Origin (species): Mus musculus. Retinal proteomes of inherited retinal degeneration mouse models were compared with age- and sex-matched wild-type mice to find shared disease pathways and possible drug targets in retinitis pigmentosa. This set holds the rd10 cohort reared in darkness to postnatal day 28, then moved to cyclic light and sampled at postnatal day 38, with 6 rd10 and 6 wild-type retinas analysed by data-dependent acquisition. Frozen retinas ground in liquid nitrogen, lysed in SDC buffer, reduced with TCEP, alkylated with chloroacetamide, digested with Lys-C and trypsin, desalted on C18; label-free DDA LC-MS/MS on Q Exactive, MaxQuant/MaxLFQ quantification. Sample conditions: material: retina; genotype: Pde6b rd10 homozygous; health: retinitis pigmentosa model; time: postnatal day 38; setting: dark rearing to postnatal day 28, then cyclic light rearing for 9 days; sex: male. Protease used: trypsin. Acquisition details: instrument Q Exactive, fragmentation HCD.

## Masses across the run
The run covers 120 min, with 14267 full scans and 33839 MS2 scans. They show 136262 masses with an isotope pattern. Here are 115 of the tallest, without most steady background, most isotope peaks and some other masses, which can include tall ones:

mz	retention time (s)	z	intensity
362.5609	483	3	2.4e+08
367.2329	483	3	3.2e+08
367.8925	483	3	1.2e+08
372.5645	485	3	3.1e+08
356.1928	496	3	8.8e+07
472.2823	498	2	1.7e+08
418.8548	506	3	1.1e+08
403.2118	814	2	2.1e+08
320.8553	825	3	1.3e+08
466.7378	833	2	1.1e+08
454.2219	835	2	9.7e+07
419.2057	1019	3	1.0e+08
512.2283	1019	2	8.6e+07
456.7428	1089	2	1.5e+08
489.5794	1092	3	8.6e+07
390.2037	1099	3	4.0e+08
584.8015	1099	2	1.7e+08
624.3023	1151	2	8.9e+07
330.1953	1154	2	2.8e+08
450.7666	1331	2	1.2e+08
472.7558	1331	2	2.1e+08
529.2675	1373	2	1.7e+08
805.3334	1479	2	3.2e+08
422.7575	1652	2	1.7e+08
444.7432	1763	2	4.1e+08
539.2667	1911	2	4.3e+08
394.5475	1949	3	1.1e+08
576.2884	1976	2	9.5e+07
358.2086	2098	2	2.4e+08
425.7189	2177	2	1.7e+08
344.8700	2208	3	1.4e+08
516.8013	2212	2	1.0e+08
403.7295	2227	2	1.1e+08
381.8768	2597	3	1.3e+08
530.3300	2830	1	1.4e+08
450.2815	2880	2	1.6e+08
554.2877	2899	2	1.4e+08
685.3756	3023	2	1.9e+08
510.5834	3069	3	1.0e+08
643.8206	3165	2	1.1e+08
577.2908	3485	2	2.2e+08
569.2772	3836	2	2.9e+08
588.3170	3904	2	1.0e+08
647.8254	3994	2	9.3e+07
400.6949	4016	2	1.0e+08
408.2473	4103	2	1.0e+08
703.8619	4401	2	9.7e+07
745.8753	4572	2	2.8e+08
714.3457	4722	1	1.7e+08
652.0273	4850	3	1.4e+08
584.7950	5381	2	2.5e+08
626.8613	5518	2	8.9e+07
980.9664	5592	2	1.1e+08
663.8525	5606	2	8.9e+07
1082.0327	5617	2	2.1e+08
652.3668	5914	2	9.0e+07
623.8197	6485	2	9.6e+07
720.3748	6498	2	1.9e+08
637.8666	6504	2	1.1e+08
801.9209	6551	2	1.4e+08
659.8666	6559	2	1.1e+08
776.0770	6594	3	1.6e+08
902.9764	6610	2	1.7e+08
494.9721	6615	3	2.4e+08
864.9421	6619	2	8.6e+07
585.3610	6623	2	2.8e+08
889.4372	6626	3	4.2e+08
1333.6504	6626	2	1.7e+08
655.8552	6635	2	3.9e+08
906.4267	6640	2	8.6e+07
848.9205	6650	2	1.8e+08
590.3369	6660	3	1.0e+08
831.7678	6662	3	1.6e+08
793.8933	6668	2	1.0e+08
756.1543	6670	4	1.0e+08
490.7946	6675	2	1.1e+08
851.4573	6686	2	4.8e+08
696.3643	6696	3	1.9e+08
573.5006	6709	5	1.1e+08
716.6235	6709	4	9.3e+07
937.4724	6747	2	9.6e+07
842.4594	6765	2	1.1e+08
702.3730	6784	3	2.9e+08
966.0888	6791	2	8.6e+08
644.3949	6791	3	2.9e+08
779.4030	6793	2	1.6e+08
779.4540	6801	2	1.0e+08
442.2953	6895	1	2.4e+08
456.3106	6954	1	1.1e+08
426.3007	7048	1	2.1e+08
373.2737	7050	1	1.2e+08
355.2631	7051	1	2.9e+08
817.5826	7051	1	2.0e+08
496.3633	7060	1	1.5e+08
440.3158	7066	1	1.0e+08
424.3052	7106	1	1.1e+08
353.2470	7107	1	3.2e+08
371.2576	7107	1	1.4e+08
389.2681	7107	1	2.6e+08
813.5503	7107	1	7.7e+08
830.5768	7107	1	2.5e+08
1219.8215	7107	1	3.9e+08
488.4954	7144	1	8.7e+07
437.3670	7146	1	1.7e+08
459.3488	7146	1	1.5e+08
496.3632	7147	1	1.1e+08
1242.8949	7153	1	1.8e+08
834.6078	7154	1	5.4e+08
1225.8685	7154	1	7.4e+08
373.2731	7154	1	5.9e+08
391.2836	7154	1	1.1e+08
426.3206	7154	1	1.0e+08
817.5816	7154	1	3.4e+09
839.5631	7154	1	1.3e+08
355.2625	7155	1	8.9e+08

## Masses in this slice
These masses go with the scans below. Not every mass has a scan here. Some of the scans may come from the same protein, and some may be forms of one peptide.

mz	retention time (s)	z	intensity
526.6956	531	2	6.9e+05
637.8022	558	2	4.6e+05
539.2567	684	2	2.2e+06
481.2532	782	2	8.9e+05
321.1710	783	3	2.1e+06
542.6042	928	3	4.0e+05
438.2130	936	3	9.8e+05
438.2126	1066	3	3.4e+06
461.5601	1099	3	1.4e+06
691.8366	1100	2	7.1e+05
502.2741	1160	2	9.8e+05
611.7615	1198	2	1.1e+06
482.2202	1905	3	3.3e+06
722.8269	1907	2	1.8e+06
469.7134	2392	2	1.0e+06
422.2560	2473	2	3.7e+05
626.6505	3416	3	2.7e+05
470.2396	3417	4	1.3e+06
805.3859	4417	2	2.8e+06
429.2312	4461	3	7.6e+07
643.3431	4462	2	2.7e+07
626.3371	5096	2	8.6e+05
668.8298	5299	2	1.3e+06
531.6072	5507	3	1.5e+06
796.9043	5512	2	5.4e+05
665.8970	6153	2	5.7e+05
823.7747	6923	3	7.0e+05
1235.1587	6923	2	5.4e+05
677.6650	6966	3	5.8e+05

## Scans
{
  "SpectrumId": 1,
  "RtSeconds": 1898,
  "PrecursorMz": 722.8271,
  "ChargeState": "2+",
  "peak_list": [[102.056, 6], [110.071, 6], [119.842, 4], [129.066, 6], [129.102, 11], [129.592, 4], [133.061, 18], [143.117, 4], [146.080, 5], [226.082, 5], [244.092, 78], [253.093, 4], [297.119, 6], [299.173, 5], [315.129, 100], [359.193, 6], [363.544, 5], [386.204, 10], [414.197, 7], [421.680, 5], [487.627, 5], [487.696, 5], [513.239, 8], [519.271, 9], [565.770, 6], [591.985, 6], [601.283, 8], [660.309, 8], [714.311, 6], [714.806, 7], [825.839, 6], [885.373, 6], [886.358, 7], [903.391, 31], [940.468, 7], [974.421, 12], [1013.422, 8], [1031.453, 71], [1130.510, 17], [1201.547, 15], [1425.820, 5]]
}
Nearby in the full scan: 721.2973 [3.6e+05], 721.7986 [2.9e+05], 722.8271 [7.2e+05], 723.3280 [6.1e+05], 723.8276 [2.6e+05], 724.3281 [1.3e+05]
Peptide: DQAVGAGGEFGGHDK
Match confidence: secure, 99%
Source protein: Vesicular inhibitory amino acid transporter (Slc32a1, O35633)
Fragment annotation: 513.239 is y5, 660.309 is y6, 903.391 is y9, 974.421 is y10, 1031.453 is y11, 1130.510 is y12, 565.770 is y12²⁺, 1201.547 is y13, 601.283 is y13²⁺, 244.092 is b2, 315.129 is b3, 414.197 is b4, 129.102 is y1-H2O, 885.373 is y9-H2O, 886.358 is y9-NH3, 226.082 is b2-H2O, 297.119 is b3-H2O, 386.204 is a4, 714.311 is prec-NH3²⁺, 129.066 is GA internal, 253.093 is HD internal, 299.173 is QAV internal, 102.056 is imm. E, 110.071 is imm. H

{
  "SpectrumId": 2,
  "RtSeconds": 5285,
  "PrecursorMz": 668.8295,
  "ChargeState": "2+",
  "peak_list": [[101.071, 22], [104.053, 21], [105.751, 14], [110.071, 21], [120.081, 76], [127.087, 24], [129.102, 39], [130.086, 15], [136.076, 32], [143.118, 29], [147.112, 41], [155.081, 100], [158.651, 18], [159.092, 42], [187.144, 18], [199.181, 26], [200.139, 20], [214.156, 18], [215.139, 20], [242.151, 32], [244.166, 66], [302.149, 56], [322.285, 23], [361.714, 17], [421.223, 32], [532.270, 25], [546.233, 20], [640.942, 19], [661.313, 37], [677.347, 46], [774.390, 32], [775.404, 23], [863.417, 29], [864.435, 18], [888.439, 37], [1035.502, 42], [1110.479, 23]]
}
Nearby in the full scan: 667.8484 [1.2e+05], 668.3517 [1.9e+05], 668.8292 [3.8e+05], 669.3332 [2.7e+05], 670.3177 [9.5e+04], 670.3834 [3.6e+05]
Peptide: PGFFNLESSNPK
Match confidence: secure, 99%
Source protein: Laminin subunit gamma-1 (Lamc1, P02468)
Fragment annotation: 147.112 is y1, 244.166 is y2, 532.270 is y5, 661.313 is y6, 774.390 is y7, 888.439 is y8, 1035.502 is y9, 155.081 is b2, 302.149 is b3, 129.102 is y1-H2O, 130.086 is y1-NH3, 546.233 is b5-NH3, 127.087 is a2, 120.081 is imm. F

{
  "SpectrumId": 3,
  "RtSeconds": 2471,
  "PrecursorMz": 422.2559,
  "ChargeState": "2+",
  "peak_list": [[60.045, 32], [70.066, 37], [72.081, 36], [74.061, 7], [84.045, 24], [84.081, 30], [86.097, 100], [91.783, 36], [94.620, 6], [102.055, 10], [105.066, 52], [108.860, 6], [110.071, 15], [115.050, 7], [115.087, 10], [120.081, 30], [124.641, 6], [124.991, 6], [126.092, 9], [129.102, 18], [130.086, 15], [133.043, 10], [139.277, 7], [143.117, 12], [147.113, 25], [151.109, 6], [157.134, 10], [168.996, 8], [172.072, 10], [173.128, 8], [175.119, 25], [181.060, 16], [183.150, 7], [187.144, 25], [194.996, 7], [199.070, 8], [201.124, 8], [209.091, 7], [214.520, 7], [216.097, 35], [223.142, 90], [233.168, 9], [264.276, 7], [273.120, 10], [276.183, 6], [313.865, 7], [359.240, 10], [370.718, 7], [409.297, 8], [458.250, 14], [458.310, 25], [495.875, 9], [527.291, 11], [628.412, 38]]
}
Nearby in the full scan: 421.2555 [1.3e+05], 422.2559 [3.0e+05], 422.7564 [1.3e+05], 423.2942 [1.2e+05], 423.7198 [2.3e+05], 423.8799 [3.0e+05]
Peptide: SQGIVLAR
Match confidence: secure, 98%
Source protein: Cytochrome P450 (Cyp2d22, Q9JKY7)
Fragment annotation: 175.119 is y1, 359.240 is y3, 458.310 is y4, 628.412 is y6, 216.097 is b2, 273.120 is b3, 199.070 is b2-NH3, 60.045 is a1, 72.081 is imm. V, 84.045 is imm. Q-NH3, 86.097 is imm. L/I

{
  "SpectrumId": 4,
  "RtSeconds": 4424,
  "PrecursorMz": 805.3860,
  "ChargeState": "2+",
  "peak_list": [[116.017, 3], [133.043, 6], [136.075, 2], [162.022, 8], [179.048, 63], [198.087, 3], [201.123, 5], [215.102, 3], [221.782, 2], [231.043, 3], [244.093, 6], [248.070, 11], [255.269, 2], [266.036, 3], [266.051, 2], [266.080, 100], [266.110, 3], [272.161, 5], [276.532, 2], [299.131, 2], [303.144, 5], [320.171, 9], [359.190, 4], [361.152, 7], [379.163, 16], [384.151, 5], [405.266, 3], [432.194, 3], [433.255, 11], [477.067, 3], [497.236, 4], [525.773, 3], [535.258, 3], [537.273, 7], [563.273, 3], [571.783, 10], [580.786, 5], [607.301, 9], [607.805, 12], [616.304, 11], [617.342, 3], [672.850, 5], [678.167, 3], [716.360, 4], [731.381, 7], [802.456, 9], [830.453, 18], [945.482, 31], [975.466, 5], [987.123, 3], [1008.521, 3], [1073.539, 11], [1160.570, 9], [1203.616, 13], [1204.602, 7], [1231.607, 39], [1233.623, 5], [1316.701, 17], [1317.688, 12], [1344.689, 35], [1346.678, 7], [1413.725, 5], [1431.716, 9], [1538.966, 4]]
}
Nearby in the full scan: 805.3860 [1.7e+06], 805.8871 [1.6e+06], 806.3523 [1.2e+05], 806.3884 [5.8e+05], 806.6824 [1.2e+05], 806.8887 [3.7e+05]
Peptide: YRLPSNVDQSALSC(cam)
Match confidence: secure, 99%
Source protein: Alpha-crystallin A chain (Cryaa, P24622)
Fragment annotation: 179.048 is y1, 266.080 is y2, 379.163 is y3, 320.171 is b2, 433.255 is b3, 617.342 is b5, 731.381 is b6, 830.453 is b7, 945.482 is b8, 1073.539 is b9, 537.273 is b9²⁺, 1160.570 is b10, 580.786 is b10²⁺, 1231.607 is b11, 616.304 is b11²⁺, 1344.689 is b12, 672.850 is b12²⁺, 1431.716 is b13, 716.360 is b13²⁺, 248.070 is y2-H2O, 361.152 is y3-H2O, 432.194 is y4-H2O, 303.144 is b2-NH3, 571.783 is b10-H2O²⁺, 607.301 is b11-H2O²⁺, 1413.725 is b13-H2O, 405.266 is a3, 802.456 is a7, 1203.616 is a11, 1316.701 is a12, 201.123 is LS internal, 215.102 is VD internal, 244.093 is DQ internal, 272.161 is SAL internal, 359.190 is SALS internal, 133.043 is imm. C(cam), 136.075 is imm. Y, 607.805 is b11-H2O²⁺ M+1

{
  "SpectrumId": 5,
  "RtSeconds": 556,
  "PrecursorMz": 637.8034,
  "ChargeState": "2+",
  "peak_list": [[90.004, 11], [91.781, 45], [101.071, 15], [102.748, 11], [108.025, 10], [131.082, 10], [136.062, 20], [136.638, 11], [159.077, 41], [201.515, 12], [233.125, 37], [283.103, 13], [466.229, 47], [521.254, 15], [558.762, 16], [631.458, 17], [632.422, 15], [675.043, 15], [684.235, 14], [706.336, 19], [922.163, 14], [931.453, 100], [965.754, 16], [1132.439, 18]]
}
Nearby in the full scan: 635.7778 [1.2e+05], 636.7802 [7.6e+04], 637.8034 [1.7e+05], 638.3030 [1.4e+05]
Peptide: ASGQPQSAAASGDK
Match confidence: uncertain, 60%
Source protein: ADP-ribosylation factor GTPase-activating protein 1 (Arfgap1, Q9EPJ9), if the peptide is right
Fragment annotation: 706.336 is y8, 931.453 is y10, 466.229 is y10²⁺, 558.762 is y12²⁺, 159.077 is b2, 521.254 is y11-H2O²⁺, 131.082 is a2, 101.071 is imm. Q

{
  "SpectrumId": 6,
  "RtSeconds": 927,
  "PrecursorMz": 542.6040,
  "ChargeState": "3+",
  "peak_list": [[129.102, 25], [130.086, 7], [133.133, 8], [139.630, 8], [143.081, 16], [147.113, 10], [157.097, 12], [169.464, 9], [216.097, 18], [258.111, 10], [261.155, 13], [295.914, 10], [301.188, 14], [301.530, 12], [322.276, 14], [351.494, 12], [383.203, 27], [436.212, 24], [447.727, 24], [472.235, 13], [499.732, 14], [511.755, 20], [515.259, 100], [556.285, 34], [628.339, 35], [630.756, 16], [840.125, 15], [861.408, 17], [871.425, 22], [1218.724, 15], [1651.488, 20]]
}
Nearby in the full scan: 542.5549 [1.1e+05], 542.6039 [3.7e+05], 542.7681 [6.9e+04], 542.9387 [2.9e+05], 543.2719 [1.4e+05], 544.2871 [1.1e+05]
Peptide: SRGVDLHEQSQQNK
Match confidence: secure, 99%
Source protein: Ras-related protein Rab-5B (Rab5b, P61021)
Fragment annotation: 147.113 is y1, 261.155 is y2, 861.408 is y7, 499.732 is y8²⁺, 556.285 is y9²⁺, 515.259 is b5, 628.339 is b6, 383.203 is b7²⁺, 447.727 is b8²⁺, 511.755 is b9²⁺, 129.102 is y1-H2O, 130.086 is y1-NH3, 157.097 is GV internal, 216.097 is QS internal, 258.111 is EQ internal

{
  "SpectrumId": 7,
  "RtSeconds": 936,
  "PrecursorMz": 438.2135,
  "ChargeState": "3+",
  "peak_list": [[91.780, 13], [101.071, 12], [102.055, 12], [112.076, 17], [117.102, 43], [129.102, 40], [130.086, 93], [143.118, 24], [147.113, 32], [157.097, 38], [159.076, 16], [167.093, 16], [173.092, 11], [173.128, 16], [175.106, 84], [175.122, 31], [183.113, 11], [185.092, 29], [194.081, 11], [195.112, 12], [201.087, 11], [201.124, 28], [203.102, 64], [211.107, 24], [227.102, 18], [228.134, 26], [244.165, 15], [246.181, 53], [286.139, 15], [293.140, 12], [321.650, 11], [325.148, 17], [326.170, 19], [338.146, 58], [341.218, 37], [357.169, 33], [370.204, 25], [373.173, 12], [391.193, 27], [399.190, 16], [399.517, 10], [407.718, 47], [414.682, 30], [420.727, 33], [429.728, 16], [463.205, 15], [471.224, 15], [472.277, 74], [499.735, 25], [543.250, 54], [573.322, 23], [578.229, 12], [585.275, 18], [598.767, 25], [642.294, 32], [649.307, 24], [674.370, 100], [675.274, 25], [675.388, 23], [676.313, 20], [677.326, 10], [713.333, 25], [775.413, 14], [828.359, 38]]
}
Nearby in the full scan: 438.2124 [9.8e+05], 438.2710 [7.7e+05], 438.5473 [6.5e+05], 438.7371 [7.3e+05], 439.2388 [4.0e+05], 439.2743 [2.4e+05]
Peptide: VQSGLDAGH(cam)SER
Match confidence: probable, 90%
Source protein: Alpha-crystallin A chain (Cryaa, P24622)
Fragment annotation: 175.122 is y1, 391.193 is y3, 585.275 is y4, 293.140 is y4²⁺, 642.294 is y5, 321.650 is y5²⁺, 713.333 is y6, 357.169 is y6²⁺, 828.359 is y7, 414.682 is y7²⁺, 471.224 is y8²⁺, 499.735 is y9²⁺, 543.250 is y10²⁺, 228.134 is b2, 598.767 is y11-NH3²⁺, 211.107 is b2-NH3, 286.139 is GLD internal, 373.173 is SGLD internal, 101.071 is imm. Q, 102.055 is imm. E

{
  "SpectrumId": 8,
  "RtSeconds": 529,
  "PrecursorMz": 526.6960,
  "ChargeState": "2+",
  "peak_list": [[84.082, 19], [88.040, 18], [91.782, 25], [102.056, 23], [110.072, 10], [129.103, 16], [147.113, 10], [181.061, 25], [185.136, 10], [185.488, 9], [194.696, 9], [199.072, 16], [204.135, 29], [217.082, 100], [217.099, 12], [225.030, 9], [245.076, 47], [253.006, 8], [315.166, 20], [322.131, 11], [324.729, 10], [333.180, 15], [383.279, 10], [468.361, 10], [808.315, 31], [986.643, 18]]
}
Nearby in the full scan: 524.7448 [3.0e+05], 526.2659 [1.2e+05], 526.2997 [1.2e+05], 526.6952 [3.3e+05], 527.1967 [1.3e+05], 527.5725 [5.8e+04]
Peptide: DEDEC(cam)AEGK
Match confidence: secure, 99%
Source protein: Fibrillin-1 (Fbn1, Q61554)
Fragment annotation: 147.113 is y1, 204.135 is y2, 333.180 is y3, 808.315 is y7, 245.076 is b2, 129.103 is y1-H2O, 315.166 is y3-H2O, 88.040 is a1, 217.082 is a2, 84.082 is imm. K-NH3, 102.056 is imm. E

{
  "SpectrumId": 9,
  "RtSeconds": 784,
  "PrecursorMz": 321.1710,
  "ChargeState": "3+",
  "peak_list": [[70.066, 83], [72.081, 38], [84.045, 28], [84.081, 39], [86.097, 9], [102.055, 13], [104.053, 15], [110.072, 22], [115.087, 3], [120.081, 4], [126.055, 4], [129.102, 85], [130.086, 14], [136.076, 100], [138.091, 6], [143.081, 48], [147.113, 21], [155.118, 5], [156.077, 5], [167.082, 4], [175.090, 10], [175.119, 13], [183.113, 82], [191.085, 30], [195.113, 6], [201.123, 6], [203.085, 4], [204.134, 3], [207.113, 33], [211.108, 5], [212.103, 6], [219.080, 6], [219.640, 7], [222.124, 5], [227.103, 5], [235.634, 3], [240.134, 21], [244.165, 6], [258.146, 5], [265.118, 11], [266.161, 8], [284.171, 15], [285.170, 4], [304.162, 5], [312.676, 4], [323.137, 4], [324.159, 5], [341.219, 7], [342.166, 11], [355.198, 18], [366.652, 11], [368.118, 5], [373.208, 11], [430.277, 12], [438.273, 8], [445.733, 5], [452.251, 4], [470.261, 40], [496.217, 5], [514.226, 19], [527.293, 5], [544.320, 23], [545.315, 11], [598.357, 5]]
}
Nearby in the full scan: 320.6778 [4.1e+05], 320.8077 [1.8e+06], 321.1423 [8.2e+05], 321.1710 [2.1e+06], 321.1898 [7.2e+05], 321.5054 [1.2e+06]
Peptide: AYEKPPEK
Match confidence: secure, 99%
Source protein: Interleukin enhancer-binding factor 2 (Ilf2, Q9CXY6)
Fragment annotation: 147.113 is y1, 373.208 is y3, 470.261 is y4, 235.634 is y4²⁺, 598.357 is y5, 445.733 is y7²⁺, 129.102 is y1-H2O, 130.086 is y1-NH3, 258.146 is y2-H2O, 355.198 is y3-H2O, 452.251 is y4-H2O, 207.113 is a2, 70.066 is imm. P, 84.045 is imm. E-H2O, 84.081 is imm. K-NH3, 102.055 is imm. E, 136.076 is imm. Y

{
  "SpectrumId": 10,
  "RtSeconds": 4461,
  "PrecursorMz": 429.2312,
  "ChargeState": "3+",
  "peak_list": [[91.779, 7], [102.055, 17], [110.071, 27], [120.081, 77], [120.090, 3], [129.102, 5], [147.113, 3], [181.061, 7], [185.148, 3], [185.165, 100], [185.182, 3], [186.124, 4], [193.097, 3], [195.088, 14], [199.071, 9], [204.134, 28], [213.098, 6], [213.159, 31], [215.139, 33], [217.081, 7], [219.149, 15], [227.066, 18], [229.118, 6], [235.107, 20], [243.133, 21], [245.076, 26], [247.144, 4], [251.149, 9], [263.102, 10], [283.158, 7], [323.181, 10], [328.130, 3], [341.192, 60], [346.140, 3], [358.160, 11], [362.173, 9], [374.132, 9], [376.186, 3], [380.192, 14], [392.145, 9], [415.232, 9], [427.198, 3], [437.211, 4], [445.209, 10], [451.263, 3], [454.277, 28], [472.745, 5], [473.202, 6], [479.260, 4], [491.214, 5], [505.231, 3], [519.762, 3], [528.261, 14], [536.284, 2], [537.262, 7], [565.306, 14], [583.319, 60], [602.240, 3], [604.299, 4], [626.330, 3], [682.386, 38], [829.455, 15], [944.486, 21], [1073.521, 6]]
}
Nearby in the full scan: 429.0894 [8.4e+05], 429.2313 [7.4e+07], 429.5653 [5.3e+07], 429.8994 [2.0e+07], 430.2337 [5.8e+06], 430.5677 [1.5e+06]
Peptide: VLEDFVEIHGK
Match confidence: secure, 99%
Source protein: Alpha-crystallin A chain (Cryaa, P24622)
Fragment annotation: 147.113 is y1, 204.134 is y2, 341.192 is y3, 454.277 is y4, 583.319 is y5, 682.386 is y6, 829.455 is y7, 415.232 is y7²⁺, 944.486 is y8, 472.745 is y8²⁺, 1073.521 is y9, 537.262 is y9²⁺, 213.159 is b2, 604.299 is b5, 129.102 is y1-H2O, 186.124 is y2-H2O, 323.181 is y3-H2O, 565.306 is y5-H2O, 283.158 is y5-H2O²⁺, 528.261 is y9-H2O²⁺, 185.165 is a2, 195.088 is HG internal, 215.139 is LE-CO internal, 217.081 is ED-CO internal, 219.149 is FV-CO internal, 227.066 is ED-H2O internal, 229.118 is VE internal, 235.107 is DF-CO internal, 243.133 is LE internal, 245.076 is ED internal, 247.144 is FV internal, 251.149 is IH internal, 263.102 is DF internal, 358.160 is LED internal, 362.173 is DFV internal, 374.132 is EDF-H2O internal, 376.186 is FVE internal, 380.192 is EIH internal, 392.145 is EDF internal, 437.211 is EIHG internal, 479.260 is VEIH internal, 491.214 is EDFV internal, 505.231 is LEDF internal, 102.055 is imm. E, 110.071 is imm. H, 120.081 is imm. F

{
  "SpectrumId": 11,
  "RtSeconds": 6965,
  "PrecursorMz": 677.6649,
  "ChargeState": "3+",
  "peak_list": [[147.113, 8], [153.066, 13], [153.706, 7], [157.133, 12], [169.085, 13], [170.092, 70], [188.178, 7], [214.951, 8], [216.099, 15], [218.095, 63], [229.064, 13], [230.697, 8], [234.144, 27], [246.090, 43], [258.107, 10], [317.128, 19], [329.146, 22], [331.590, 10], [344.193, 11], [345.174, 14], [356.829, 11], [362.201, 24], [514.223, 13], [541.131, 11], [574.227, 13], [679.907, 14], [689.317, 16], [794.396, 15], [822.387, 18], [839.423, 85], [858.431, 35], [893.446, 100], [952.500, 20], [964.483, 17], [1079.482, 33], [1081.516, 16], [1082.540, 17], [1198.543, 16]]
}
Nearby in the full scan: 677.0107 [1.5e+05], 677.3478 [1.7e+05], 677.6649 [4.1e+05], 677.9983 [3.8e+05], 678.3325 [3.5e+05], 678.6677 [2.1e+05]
Peptide: NMAEQIIQEIYSQVQSK plus a sodium ion in place of a proton (+21.982 Da), site not determined
Match confidence: probable, 90%
Source protein: Transketolase (Tkt, P40142)
Fragment annotation: 147.113 is y1, 234.144 is y2, 362.201 is y3, 839.423 is y7, 952.500 is y8, 893.446 is y15²⁺, 246.090 is b2, 317.128 is b3, 822.387 is b7, 1079.482 is b9, 344.193 is y3-H2O, 345.174 is y3-NH3, 229.064 is b2-NH3, 218.095 is a2, 216.099 is SQ internal, 258.107 is QE internal

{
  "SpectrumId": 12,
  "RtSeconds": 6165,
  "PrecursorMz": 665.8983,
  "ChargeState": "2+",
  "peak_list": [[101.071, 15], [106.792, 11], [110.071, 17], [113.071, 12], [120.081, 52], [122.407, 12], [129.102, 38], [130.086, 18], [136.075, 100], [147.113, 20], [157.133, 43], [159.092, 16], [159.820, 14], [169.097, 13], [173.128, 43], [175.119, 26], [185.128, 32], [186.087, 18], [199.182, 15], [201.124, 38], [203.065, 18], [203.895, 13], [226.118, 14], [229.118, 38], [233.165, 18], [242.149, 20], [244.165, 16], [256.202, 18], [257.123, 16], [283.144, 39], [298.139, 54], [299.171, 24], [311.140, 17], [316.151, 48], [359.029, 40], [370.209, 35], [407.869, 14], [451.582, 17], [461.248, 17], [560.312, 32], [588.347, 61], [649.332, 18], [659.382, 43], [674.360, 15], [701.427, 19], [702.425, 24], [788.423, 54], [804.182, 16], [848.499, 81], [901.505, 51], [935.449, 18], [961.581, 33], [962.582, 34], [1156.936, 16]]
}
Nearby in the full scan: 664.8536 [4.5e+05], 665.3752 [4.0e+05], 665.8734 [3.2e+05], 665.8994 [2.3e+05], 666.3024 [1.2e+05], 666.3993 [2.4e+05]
Peptide: LAGQIFLGGSIVR
Match confidence: secure, 99%
Source protein: Methanethiol oxidase (Selenbp1, P17563)
Fragment annotation: 175.119 is y1, 588.347 is y6, 701.427 is y7, 848.499 is y8, 961.581 is y9, 185.128 is b2, 242.149 is b3, 370.209 is b4, 157.133 is a2, 257.123 is AGQ internal, 299.171 is GQI internal, 101.071 is imm. Q, 120.081 is imm. F, 962.582 is y9 M+1
Further peaks fit a co-eluting peptide: IDSILEVVQTGR, 2+, precursor 665.37. Ions: 229.118 is b2, 316.151 is b3, 461.248 is y4, 560.312 is y5, 659.382 is y6, 788.423 is y7, 901.505 is y8

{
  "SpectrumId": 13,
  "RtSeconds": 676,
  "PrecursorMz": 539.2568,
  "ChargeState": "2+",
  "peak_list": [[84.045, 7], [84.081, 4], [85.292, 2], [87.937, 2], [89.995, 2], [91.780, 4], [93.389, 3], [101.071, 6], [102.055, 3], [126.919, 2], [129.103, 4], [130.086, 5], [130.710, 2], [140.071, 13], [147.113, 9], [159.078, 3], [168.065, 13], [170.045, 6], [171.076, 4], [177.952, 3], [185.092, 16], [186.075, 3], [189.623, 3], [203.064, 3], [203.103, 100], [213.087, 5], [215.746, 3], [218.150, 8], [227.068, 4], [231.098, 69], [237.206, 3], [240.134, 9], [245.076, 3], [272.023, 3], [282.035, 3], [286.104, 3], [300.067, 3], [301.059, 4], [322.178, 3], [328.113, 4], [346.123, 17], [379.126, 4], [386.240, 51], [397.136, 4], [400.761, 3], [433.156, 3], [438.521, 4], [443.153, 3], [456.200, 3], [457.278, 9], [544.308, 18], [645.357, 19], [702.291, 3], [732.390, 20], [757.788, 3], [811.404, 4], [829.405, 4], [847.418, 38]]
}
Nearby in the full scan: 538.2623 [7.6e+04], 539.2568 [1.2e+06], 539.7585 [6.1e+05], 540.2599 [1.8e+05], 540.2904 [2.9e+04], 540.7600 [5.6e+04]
Peptide: unidentified

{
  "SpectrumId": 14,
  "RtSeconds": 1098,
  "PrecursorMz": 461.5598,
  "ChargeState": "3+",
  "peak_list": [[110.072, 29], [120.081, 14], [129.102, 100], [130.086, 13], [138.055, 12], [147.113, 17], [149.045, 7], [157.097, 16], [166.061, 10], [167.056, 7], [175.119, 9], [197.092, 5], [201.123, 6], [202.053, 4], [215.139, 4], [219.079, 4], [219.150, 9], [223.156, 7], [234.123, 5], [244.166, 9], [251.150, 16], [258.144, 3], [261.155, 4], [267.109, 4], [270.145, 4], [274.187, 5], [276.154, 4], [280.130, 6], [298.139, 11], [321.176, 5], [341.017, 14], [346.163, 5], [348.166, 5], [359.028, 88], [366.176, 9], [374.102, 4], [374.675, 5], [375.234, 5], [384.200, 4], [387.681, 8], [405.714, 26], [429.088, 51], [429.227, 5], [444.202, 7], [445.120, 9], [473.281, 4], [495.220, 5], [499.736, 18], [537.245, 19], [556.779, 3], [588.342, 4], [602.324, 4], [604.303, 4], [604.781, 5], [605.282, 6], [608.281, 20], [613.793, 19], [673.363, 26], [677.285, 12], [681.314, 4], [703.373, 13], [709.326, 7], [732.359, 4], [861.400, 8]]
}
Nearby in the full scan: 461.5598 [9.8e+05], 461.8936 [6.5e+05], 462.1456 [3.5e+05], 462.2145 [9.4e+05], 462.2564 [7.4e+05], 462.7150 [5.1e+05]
Compared with scan 6, this peptide measures about 243.13 Da lighter. Shared peaks include scan 6's y1, y2, y7 and y8²⁺.
Peptide: GVDLHEQSQQNK
Match confidence: secure, 99%
Source protein: Ras-related protein Rab-5B (Rab5b, P61021)
Fragment annotation: 147.113 is y1, 261.155 is y2, 604.303 is y5, 732.359 is y6, 861.400 is y7, 499.736 is y8²⁺, 613.793 is y10²⁺, 157.097 is b2, 130.086 is y1-NH3, 604.781 is y10-H2O²⁺, 605.282 is y10-NH3²⁺, 129.102 is a2, 366.176 is DLH internal, 495.220 is DLHE internal, 110.072 is imm. H

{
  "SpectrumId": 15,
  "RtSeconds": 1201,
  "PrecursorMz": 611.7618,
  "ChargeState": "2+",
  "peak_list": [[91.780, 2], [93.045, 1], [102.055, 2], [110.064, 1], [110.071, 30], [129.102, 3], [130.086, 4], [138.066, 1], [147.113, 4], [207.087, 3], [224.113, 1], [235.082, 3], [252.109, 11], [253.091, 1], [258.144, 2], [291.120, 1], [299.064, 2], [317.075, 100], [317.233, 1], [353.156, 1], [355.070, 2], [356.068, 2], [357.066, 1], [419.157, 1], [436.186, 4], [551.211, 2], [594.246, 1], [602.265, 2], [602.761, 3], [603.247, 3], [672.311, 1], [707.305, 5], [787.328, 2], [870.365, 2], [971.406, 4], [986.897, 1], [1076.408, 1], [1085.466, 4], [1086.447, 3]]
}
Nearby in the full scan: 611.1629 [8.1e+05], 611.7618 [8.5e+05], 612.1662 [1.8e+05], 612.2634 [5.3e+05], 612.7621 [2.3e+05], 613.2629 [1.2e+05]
Peptide: HNTYGVDC(cam)EK
Match confidence: secure, 99%
Source protein: Laminin subunit gamma-1 (Lamc1, P02468)
Fragment annotation: 147.113 is y1, 436.186 is y3, 551.211 is y4, 707.305 is y6, 870.365 is y7, 971.406 is y8, 1085.466 is y9, 252.109 is b2, 353.156 is b3, 672.311 is b6, 787.328 is b7, 1076.408 is b9, 129.102 is y1-H2O, 130.086 is y1-NH3, 258.144 is y2-H2O, 419.157 is y3-NH3, 235.082 is b2-NH3, 224.113 is a2, 602.761 is prec-H2O²⁺, 603.247 is prec-NH3²⁺, 102.055 is imm. E, 110.071 is imm. H

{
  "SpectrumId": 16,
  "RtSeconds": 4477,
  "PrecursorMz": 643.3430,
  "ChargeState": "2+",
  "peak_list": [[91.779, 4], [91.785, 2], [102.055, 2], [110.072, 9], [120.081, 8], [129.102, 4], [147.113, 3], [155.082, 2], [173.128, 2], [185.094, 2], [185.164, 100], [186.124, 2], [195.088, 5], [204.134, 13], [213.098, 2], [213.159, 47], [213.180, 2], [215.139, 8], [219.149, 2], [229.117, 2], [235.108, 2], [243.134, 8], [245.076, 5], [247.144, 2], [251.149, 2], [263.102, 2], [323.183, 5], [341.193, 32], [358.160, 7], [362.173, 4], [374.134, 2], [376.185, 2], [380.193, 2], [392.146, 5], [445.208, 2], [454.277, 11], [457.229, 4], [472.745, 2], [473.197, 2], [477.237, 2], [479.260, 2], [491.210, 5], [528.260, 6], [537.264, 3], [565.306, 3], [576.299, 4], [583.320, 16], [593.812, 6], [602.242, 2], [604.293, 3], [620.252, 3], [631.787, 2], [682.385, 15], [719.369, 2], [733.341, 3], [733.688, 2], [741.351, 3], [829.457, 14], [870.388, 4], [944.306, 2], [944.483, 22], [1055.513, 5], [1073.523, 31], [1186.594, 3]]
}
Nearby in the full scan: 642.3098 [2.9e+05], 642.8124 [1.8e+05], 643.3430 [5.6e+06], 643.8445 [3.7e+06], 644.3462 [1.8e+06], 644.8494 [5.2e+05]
Same neutral mass as scan 10, at another charge and at about the same time. Recurring here: scan 10's y4, y5, y6, y7, y8, y8²⁺, y9 and y9²⁺.
Peptide: VLEDFVEIHGK
Match confidence: secure, 99%
Source protein: Alpha-crystallin A chain (Cryaa, P24622)
Fragment annotation: 147.113 is y1, 204.134 is y2, 341.193 is y3, 454.277 is y4, 583.320 is y5, 682.385 is y6, 829.457 is y7, 944.483 is y8, 472.745 is y8²⁺, 1073.523 is y9, 537.264 is y9²⁺, 593.812 is y10²⁺, 213.159 is b2, 457.229 is b4, 604.293 is b5, 129.102 is y1-H2O, 186.124 is y2-H2O, 323.183 is y3-H2O, 565.306 is y5-H2O, 1055.513 is y9-H2O, 528.260 is y9-H2O²⁺, 185.164 is a2, 576.299 is a5, 195.088 is HG internal, 215.139 is LE-CO internal, 219.149 is FV-CO internal, 229.117 is VE internal, 235.108 is DF-CO internal, 243.134 is LE internal, 245.076 is ED internal, 247.144 is FV internal, 251.149 is IH internal, 263.102 is DF internal, 358.160 is LED internal, 362.173 is DFV internal, 374.134 is EDF-H2O internal, 376.185 is FVE internal, 380.193 is EIH internal, 392.146 is EDF internal, 479.260 is VEIH internal, 491.210 is EDFV internal, 102.055 is imm. E, 110.072 is imm. H, 120.081 is imm. F

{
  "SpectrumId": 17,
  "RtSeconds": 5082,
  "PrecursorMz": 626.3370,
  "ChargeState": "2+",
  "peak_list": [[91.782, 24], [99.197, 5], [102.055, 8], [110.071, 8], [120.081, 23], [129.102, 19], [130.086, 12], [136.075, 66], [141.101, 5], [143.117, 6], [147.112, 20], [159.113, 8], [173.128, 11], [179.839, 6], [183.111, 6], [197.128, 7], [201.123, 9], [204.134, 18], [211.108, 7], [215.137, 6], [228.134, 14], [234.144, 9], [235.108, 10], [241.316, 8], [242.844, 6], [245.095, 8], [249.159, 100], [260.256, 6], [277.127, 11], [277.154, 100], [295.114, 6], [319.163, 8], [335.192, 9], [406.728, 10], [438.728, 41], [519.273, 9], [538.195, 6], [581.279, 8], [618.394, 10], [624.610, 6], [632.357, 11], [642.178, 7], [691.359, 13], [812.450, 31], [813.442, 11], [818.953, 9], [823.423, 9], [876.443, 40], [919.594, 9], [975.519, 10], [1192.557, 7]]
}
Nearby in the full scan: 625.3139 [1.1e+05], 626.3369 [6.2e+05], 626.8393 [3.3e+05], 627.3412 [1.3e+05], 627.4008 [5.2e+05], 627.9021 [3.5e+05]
Peptide: YIVPM(ox)ITVDGK
Match confidence: secure, 99%
Source protein: Aldo-keto reductase family 1 member A1 (Akr1a1, Q9JII6)
Fragment annotation: 147.112 is y1, 204.134 is y2, 319.163 is y3, 519.273 is y5, 632.357 is y6, 876.443 is y8, 438.728 is y8²⁺, 975.519 is y9, 277.154 is b2, 129.102 is y1-H2O, 130.086 is y1-NH3, 812.450 is y8-CH4SO, 406.728 is y8-CH4SO²⁺, 249.159 is a2, 173.128 is TV-CO internal, 183.111 is TV-H2O internal, 197.128 is VP internal, 201.123 is TV internal, 215.137 is IT internal, 245.095 is PM(ox) internal, 136.075 is imm. Y

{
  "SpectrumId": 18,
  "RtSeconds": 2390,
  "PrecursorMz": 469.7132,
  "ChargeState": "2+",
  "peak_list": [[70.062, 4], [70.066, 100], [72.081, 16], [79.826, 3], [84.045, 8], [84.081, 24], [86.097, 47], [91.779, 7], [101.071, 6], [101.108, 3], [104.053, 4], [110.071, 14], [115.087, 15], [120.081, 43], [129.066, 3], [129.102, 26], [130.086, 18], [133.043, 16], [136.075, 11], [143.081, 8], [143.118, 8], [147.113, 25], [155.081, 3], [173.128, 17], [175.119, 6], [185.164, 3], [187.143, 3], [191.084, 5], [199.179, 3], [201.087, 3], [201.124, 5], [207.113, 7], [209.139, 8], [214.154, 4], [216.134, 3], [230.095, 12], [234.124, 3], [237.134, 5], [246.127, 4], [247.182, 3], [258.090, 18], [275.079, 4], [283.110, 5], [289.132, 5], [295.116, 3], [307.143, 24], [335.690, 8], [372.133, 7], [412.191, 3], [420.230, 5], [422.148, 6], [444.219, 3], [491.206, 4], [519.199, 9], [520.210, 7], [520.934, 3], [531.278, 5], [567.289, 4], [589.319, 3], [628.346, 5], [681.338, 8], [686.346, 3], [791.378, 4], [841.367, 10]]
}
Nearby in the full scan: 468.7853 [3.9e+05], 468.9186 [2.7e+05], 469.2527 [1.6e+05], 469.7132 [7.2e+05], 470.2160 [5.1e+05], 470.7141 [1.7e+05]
Peptide: PC(cam)NFIC(cam)K
Match confidence: secure, 99%
Source protein: Fibrillin-1 (Fbn1, Q61554) (or a close relative)
Fragment annotation: 147.113 is y1, 307.143 is y2, 420.230 is y3, 567.289 is y4, 681.338 is y5, 841.367 is y6, 258.090 is b2, 372.133 is b3, 519.199 is b4, 129.102 is y1-H2O, 130.086 is y1-NH3, 289.132 is y2-H2O, 230.095 is a2, 491.206 is a4, 275.079 is C(cam)N internal, 422.148 is C(cam)NF internal, 70.066 is imm. P, 84.081 is imm. K-NH3, 86.097 is imm. L/I, 101.108 is imm. K, 120.081 is imm. F, 133.043 is imm. C(cam)

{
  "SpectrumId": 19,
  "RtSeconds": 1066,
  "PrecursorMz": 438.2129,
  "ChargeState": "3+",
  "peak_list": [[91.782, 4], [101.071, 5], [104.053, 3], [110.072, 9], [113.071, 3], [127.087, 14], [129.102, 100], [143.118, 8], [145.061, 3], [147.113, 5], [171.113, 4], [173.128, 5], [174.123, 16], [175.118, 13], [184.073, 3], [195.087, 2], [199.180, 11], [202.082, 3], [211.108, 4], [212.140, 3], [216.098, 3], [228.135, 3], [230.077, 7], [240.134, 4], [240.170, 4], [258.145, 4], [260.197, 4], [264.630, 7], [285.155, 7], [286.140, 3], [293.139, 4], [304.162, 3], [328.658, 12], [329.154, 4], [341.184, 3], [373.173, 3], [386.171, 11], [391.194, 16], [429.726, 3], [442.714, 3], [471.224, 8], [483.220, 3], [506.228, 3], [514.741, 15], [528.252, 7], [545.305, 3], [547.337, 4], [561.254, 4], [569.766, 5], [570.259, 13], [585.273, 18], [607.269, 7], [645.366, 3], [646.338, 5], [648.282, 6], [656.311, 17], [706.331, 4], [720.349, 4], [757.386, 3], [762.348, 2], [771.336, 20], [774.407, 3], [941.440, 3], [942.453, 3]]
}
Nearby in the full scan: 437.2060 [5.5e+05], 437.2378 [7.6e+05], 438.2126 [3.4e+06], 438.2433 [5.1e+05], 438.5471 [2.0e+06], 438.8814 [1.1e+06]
Peptide: no peptide assigned

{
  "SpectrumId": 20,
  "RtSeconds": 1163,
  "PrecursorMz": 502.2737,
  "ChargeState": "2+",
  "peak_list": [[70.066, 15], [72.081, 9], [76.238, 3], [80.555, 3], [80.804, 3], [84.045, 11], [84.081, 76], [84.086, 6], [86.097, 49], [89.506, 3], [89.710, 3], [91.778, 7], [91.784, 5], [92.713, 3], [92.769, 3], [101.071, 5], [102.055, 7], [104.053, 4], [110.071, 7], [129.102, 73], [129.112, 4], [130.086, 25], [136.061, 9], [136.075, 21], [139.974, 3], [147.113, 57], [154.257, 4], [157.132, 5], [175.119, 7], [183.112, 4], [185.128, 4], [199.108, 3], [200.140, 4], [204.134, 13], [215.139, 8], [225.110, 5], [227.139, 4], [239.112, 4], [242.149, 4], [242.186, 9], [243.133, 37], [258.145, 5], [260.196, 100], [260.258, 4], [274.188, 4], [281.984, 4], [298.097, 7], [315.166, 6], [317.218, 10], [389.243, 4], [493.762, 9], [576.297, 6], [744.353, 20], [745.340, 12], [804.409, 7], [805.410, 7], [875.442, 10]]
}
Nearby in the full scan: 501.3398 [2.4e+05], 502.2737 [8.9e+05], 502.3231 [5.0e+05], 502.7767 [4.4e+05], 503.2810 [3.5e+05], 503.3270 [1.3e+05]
Peptide: KADLNSDIK
Match confidence: secure, 99%
Source protein: Major urinary protein 4 (Mup4, P11590)
Fragment annotation: 147.113 is y1, 260.196 is y2, 576.297 is y5, 804.409 is y7, 875.442 is y8, 200.140 is b2, 315.166 is b3, 744.353 is b7, 129.102 is y1-H2O, 130.086 is y1-NH3, 242.186 is y2-H2O, 183.112 is b2-NH3, 493.762 is prec-NH3²⁺, 84.081 is imm. K-NH3, 86.097 is imm. L/I, 805.410 is y7 M+1

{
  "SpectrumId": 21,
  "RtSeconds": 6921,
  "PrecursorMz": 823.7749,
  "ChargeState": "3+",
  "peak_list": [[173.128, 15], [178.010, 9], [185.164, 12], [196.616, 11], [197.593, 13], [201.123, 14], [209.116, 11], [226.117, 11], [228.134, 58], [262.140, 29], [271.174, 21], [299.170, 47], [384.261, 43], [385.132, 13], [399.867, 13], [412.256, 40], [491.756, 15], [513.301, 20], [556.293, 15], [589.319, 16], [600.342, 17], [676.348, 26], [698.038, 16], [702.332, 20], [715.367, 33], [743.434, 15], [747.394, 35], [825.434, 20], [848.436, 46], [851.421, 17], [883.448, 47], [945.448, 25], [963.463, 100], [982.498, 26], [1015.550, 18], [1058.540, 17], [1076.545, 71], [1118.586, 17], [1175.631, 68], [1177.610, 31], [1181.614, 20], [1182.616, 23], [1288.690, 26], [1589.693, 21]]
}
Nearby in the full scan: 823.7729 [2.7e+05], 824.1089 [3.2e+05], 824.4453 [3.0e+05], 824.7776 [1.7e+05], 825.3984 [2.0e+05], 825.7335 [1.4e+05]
Peptide: GVAALTSDPAVQAIVLDTASDVLDK
Match confidence: secure, 99%
Source protein: Talin-1 (Tln1, P26039)
Fragment annotation: 262.140 is y2, 589.319 is y5, 676.348 is y6, 747.394 is y7, 848.436 is y8, 963.463 is y9, 1076.545 is y10, 1175.631 is y11, 1288.690 is y12, 228.134 is b3, 299.170 is b4, 412.256 is b5, 513.301 is b6, 600.342 is b7, 715.367 is b8, 883.448 is b10, 1181.614 is b13, 945.448 is y9-H2O, 1058.540 is y10-H2O, 271.174 is a4, 384.261 is a5, 1182.616 is b13 M+1

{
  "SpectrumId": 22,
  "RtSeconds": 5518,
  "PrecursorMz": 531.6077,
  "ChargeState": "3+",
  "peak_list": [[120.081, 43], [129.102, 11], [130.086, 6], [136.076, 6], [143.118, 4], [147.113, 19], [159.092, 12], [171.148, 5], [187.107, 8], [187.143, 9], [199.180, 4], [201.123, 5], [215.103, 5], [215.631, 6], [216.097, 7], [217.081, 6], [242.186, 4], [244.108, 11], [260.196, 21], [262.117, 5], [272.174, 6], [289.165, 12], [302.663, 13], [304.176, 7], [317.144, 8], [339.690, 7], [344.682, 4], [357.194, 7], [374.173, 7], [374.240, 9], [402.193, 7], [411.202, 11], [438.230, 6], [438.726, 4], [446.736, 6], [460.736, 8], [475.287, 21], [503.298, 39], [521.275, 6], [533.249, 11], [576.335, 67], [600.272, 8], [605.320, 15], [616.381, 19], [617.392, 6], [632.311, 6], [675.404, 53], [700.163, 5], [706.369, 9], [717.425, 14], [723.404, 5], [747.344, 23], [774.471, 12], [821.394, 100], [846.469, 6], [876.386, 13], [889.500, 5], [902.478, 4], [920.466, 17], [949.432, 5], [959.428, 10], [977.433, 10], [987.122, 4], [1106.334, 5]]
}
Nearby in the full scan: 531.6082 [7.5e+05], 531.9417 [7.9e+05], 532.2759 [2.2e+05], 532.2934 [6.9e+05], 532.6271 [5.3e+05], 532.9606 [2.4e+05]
Peptide: FNRDVDETIGWIK
Match confidence: secure, 99%
Source protein: Spectrin alpha chain, non-erythrocytic 1 (Sptan1, P16546)
Fragment annotation: 147.113 is y1, 260.196 is y2, 503.298 is y4, 616.381 is y5, 717.425 is y6, 846.469 is y7, 262.117 is b2, 533.249 is b4, 632.311 is b5, 747.344 is b6, 374.173 is b6²⁺, 876.386 is b7, 977.433 is b8, 129.102 is y1-H2O, 130.086 is y1-NH3, 242.186 is y2-H2O, 244.108 is b2-H2O, 959.428 is b8-H2O, 949.432 is a8, 357.194 is IGW internal, 120.081 is imm. F, 159.092 is imm. W
Further peaks fit a co-eluting peptide: FRGPFTDVVTTNLK, 3+, precursor 532.29. Ions: 304.176 is b2, 374.240 is y3, 475.287 is y4, 576.335 is y5, 605.320 is b5, 675.404 is y6, 706.369 is b6, 774.471 is y7, 821.394 is b7, 889.500 is y8, 920.466 is b8

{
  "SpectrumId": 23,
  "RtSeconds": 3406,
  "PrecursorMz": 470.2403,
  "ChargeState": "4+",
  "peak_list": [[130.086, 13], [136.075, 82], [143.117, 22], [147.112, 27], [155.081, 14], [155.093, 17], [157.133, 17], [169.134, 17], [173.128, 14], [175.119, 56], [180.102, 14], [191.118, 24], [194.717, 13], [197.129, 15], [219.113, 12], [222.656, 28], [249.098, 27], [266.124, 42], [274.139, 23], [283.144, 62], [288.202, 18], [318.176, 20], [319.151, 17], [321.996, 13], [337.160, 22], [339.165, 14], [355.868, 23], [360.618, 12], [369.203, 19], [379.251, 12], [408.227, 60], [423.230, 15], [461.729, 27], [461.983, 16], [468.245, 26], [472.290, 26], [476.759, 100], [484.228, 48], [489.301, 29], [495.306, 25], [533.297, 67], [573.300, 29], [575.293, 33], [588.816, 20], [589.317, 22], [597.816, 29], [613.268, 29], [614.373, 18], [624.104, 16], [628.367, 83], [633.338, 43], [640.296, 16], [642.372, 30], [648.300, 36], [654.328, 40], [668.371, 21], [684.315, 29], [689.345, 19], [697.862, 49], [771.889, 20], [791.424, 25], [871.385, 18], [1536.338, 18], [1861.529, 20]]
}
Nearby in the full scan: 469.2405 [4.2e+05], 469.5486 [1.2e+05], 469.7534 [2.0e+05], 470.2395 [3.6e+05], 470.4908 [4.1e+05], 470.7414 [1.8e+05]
Peptide: HQAFEAELHANADRIR
Match confidence: secure, 99%
Source protein: Spectrin alpha chain, non-erythrocytic 1 (Sptan1, P16546)
Fragment annotation: 175.119 is y1, 288.202 is y2, 222.656 is y3²⁺, 408.227 is y7²⁺, 476.759 is y8²⁺, 318.176 is y8³⁺, 533.297 is y9²⁺, 355.868 is y9³⁺, 597.816 is y10²⁺, 633.338 is y11²⁺, 697.862 is y12²⁺, 266.124 is b2, 337.160 is b3, 484.228 is b4, 613.268 is b5, 684.315 is b6, 468.245 is y8-NH3²⁺, 588.816 is y10-H2O²⁺, 689.345 is y12-NH3²⁺, 249.098 is b2-NH3, 319.151 is b3-H2O, 191.118 is AF-CO internal, 219.113 is AF internal, 589.317 is y10-H2O²⁺ M+1

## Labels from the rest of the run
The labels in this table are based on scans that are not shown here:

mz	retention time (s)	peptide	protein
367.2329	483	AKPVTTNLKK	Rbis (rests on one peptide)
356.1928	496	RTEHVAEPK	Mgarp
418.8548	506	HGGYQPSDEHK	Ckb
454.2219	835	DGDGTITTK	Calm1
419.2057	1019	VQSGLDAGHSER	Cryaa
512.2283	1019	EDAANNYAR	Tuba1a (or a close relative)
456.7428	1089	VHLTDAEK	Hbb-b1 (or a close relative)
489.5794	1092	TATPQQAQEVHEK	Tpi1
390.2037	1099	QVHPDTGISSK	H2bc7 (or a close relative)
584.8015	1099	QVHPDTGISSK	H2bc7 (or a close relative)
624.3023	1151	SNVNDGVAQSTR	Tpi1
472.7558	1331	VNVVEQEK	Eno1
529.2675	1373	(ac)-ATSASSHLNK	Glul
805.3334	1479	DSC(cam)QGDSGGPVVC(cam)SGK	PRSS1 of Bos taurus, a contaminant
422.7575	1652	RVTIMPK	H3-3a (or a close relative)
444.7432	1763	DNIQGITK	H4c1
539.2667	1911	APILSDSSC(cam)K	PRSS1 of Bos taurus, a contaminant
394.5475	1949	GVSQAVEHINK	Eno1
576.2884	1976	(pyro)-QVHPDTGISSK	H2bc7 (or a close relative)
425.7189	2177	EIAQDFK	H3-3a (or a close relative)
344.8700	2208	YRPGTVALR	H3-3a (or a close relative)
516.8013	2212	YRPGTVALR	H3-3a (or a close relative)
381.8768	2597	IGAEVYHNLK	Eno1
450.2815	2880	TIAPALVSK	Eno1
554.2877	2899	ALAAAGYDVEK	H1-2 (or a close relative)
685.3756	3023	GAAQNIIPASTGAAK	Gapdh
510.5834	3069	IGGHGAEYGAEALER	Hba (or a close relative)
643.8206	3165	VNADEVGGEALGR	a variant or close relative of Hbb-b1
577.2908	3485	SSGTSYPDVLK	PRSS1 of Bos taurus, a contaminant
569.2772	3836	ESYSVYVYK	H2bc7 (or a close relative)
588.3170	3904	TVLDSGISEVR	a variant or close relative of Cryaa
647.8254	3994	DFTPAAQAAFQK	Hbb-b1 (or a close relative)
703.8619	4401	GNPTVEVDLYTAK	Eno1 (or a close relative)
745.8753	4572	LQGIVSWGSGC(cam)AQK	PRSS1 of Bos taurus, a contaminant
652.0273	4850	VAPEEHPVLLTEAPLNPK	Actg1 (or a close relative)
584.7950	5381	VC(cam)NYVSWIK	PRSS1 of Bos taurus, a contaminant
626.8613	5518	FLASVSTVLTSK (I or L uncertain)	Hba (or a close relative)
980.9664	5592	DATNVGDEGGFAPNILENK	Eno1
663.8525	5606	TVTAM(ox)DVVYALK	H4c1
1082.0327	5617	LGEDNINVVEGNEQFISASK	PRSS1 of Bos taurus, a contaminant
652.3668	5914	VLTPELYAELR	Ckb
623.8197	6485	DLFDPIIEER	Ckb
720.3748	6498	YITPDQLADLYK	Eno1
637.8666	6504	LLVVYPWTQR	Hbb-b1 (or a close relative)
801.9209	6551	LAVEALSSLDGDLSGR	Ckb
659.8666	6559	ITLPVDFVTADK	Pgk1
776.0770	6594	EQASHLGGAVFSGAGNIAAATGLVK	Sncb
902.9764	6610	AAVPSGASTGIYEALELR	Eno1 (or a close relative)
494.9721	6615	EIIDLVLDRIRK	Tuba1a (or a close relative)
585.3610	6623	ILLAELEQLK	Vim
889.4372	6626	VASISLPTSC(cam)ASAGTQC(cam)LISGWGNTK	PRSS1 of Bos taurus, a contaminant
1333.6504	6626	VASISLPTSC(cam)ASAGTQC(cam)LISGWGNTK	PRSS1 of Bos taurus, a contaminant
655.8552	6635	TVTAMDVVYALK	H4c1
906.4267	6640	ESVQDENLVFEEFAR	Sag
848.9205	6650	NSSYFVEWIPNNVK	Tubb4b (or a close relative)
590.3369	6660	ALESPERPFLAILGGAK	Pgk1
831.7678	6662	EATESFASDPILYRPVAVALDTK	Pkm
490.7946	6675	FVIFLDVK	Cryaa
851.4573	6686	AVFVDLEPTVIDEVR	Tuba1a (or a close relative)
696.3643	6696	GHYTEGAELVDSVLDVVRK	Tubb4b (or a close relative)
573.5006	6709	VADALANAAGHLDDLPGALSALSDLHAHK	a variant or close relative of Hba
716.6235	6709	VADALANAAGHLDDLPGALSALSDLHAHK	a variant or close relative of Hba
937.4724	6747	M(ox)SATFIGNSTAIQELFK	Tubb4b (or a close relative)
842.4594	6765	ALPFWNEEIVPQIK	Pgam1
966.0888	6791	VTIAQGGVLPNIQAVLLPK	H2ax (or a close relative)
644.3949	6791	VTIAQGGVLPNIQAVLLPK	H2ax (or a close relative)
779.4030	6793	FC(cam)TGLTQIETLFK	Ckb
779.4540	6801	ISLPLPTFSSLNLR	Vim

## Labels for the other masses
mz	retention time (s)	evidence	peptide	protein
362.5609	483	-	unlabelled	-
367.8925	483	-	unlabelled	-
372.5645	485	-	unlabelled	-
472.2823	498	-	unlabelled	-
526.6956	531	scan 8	DEDEC(cam)AEGK	Fbn1
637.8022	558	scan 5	ASGQPQSAAASGDK (uncertain)	Arfgap1, if the peptide is right
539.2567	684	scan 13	unlabelled	-
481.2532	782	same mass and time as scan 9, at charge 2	AYEKPPEK	Ilf2
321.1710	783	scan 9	AYEKPPEK	Ilf2
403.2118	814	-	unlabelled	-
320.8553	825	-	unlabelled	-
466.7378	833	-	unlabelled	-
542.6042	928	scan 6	SRGVDLHEQSQQNK	Rab5b
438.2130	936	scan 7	VQSGLDAGH(cam)SER	Cryaa
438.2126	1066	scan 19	unlabelled	-
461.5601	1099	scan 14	GVDLHEQSQQNK	Rab5b
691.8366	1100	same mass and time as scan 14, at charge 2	GVDLHEQSQQNK	Rab5b
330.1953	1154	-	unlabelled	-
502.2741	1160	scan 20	KADLNSDIK	Mup4
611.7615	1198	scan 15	HNTYGVDC(cam)EK	Lamc1
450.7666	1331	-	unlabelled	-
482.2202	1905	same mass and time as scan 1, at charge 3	DQAVGAGGEFGGHDK	Slc32a1
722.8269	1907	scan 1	DQAVGAGGEFGGHDK	Slc32a1
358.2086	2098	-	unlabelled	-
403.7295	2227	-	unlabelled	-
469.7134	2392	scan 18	PC(cam)NFIC(cam)K	Fbn1 (or a close relative)
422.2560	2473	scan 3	SQGIVLAR	Cyp2d22
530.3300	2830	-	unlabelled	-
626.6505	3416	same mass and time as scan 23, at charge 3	HQAFEAELHANADRIR	Sptan1
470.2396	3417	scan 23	HQAFEAELHANADRIR	Sptan1
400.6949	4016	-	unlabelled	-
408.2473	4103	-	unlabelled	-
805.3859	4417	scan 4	YRLPSNVDQSALSC(cam)	Cryaa
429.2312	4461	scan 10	VLEDFVEIHGK	Cryaa
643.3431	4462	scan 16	VLEDFVEIHGK	Cryaa
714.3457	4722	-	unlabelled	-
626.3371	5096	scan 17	YIVPM(ox)ITVDGK	Akr1a1
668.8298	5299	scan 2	PGFFNLESSNPK	Lamc1
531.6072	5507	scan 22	FNRDVDETIGWIK	Sptan1
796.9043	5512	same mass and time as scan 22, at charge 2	FNRDVDETIGWIK	Sptan1
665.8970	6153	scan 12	LAGQIFLGGSIVR	Selenbp1
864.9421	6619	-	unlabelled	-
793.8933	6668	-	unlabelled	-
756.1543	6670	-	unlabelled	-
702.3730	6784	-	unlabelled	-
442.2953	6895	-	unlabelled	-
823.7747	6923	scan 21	GVAALTSDPAVQAIVLDTASDVLDK	Tln1
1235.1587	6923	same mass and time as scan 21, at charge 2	GVAALTSDPAVQAIVLDTASDVLDK	Tln1
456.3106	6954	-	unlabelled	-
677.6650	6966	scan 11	NMAEQIIQEIYSQVQSK + a sodium ion in place of a proton (+21.982 Da) (site open)	Tkt
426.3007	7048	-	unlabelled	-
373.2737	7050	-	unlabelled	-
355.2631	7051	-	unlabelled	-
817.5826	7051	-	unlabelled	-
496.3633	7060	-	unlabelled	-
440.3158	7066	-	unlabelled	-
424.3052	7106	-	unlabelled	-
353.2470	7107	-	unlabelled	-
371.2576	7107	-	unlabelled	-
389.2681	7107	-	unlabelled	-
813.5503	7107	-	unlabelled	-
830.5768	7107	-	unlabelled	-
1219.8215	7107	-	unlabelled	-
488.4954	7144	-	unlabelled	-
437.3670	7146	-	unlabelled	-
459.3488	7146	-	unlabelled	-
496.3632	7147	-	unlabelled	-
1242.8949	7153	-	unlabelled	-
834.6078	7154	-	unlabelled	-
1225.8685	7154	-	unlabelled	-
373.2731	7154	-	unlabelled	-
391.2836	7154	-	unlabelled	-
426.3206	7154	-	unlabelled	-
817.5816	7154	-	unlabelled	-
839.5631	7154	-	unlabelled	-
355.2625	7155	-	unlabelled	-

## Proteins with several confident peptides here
- Scans 2 and 15: 2 peptides of Laminin subunit gamma-1 (Lamc1, P02468). These scans cover residues 307-316 and 477-488 of its 1607 residues.
- Scans 4, 7, 10 and 16: 3 peptides of Alpha-crystallin A chain (Cryaa, P24622). These scans cover residues 112-122, 141-154 and 169-180 of its 196 residues.
- Scans 6 and 14: 2 peptides of Ras-related protein Rab-5B (Rab5b, P61021). These scans cover residues 196-209 of its 215 residues.
- Scans 8 and 18: 2 peptides of Fibrillin-1 (Fbn1, Q61554). These scans cover residues 2249-2257 and 2456-2462 of its 2873 residues. 1 of the peptides could also come from a close relative.
- Scans 22 and 23: 2 peptides of Spectrin alpha chain, non-erythrocytic 1 (Sptan1, P16546). These scans cover residues 260-272 and 1592-1607 of its 2472 residues.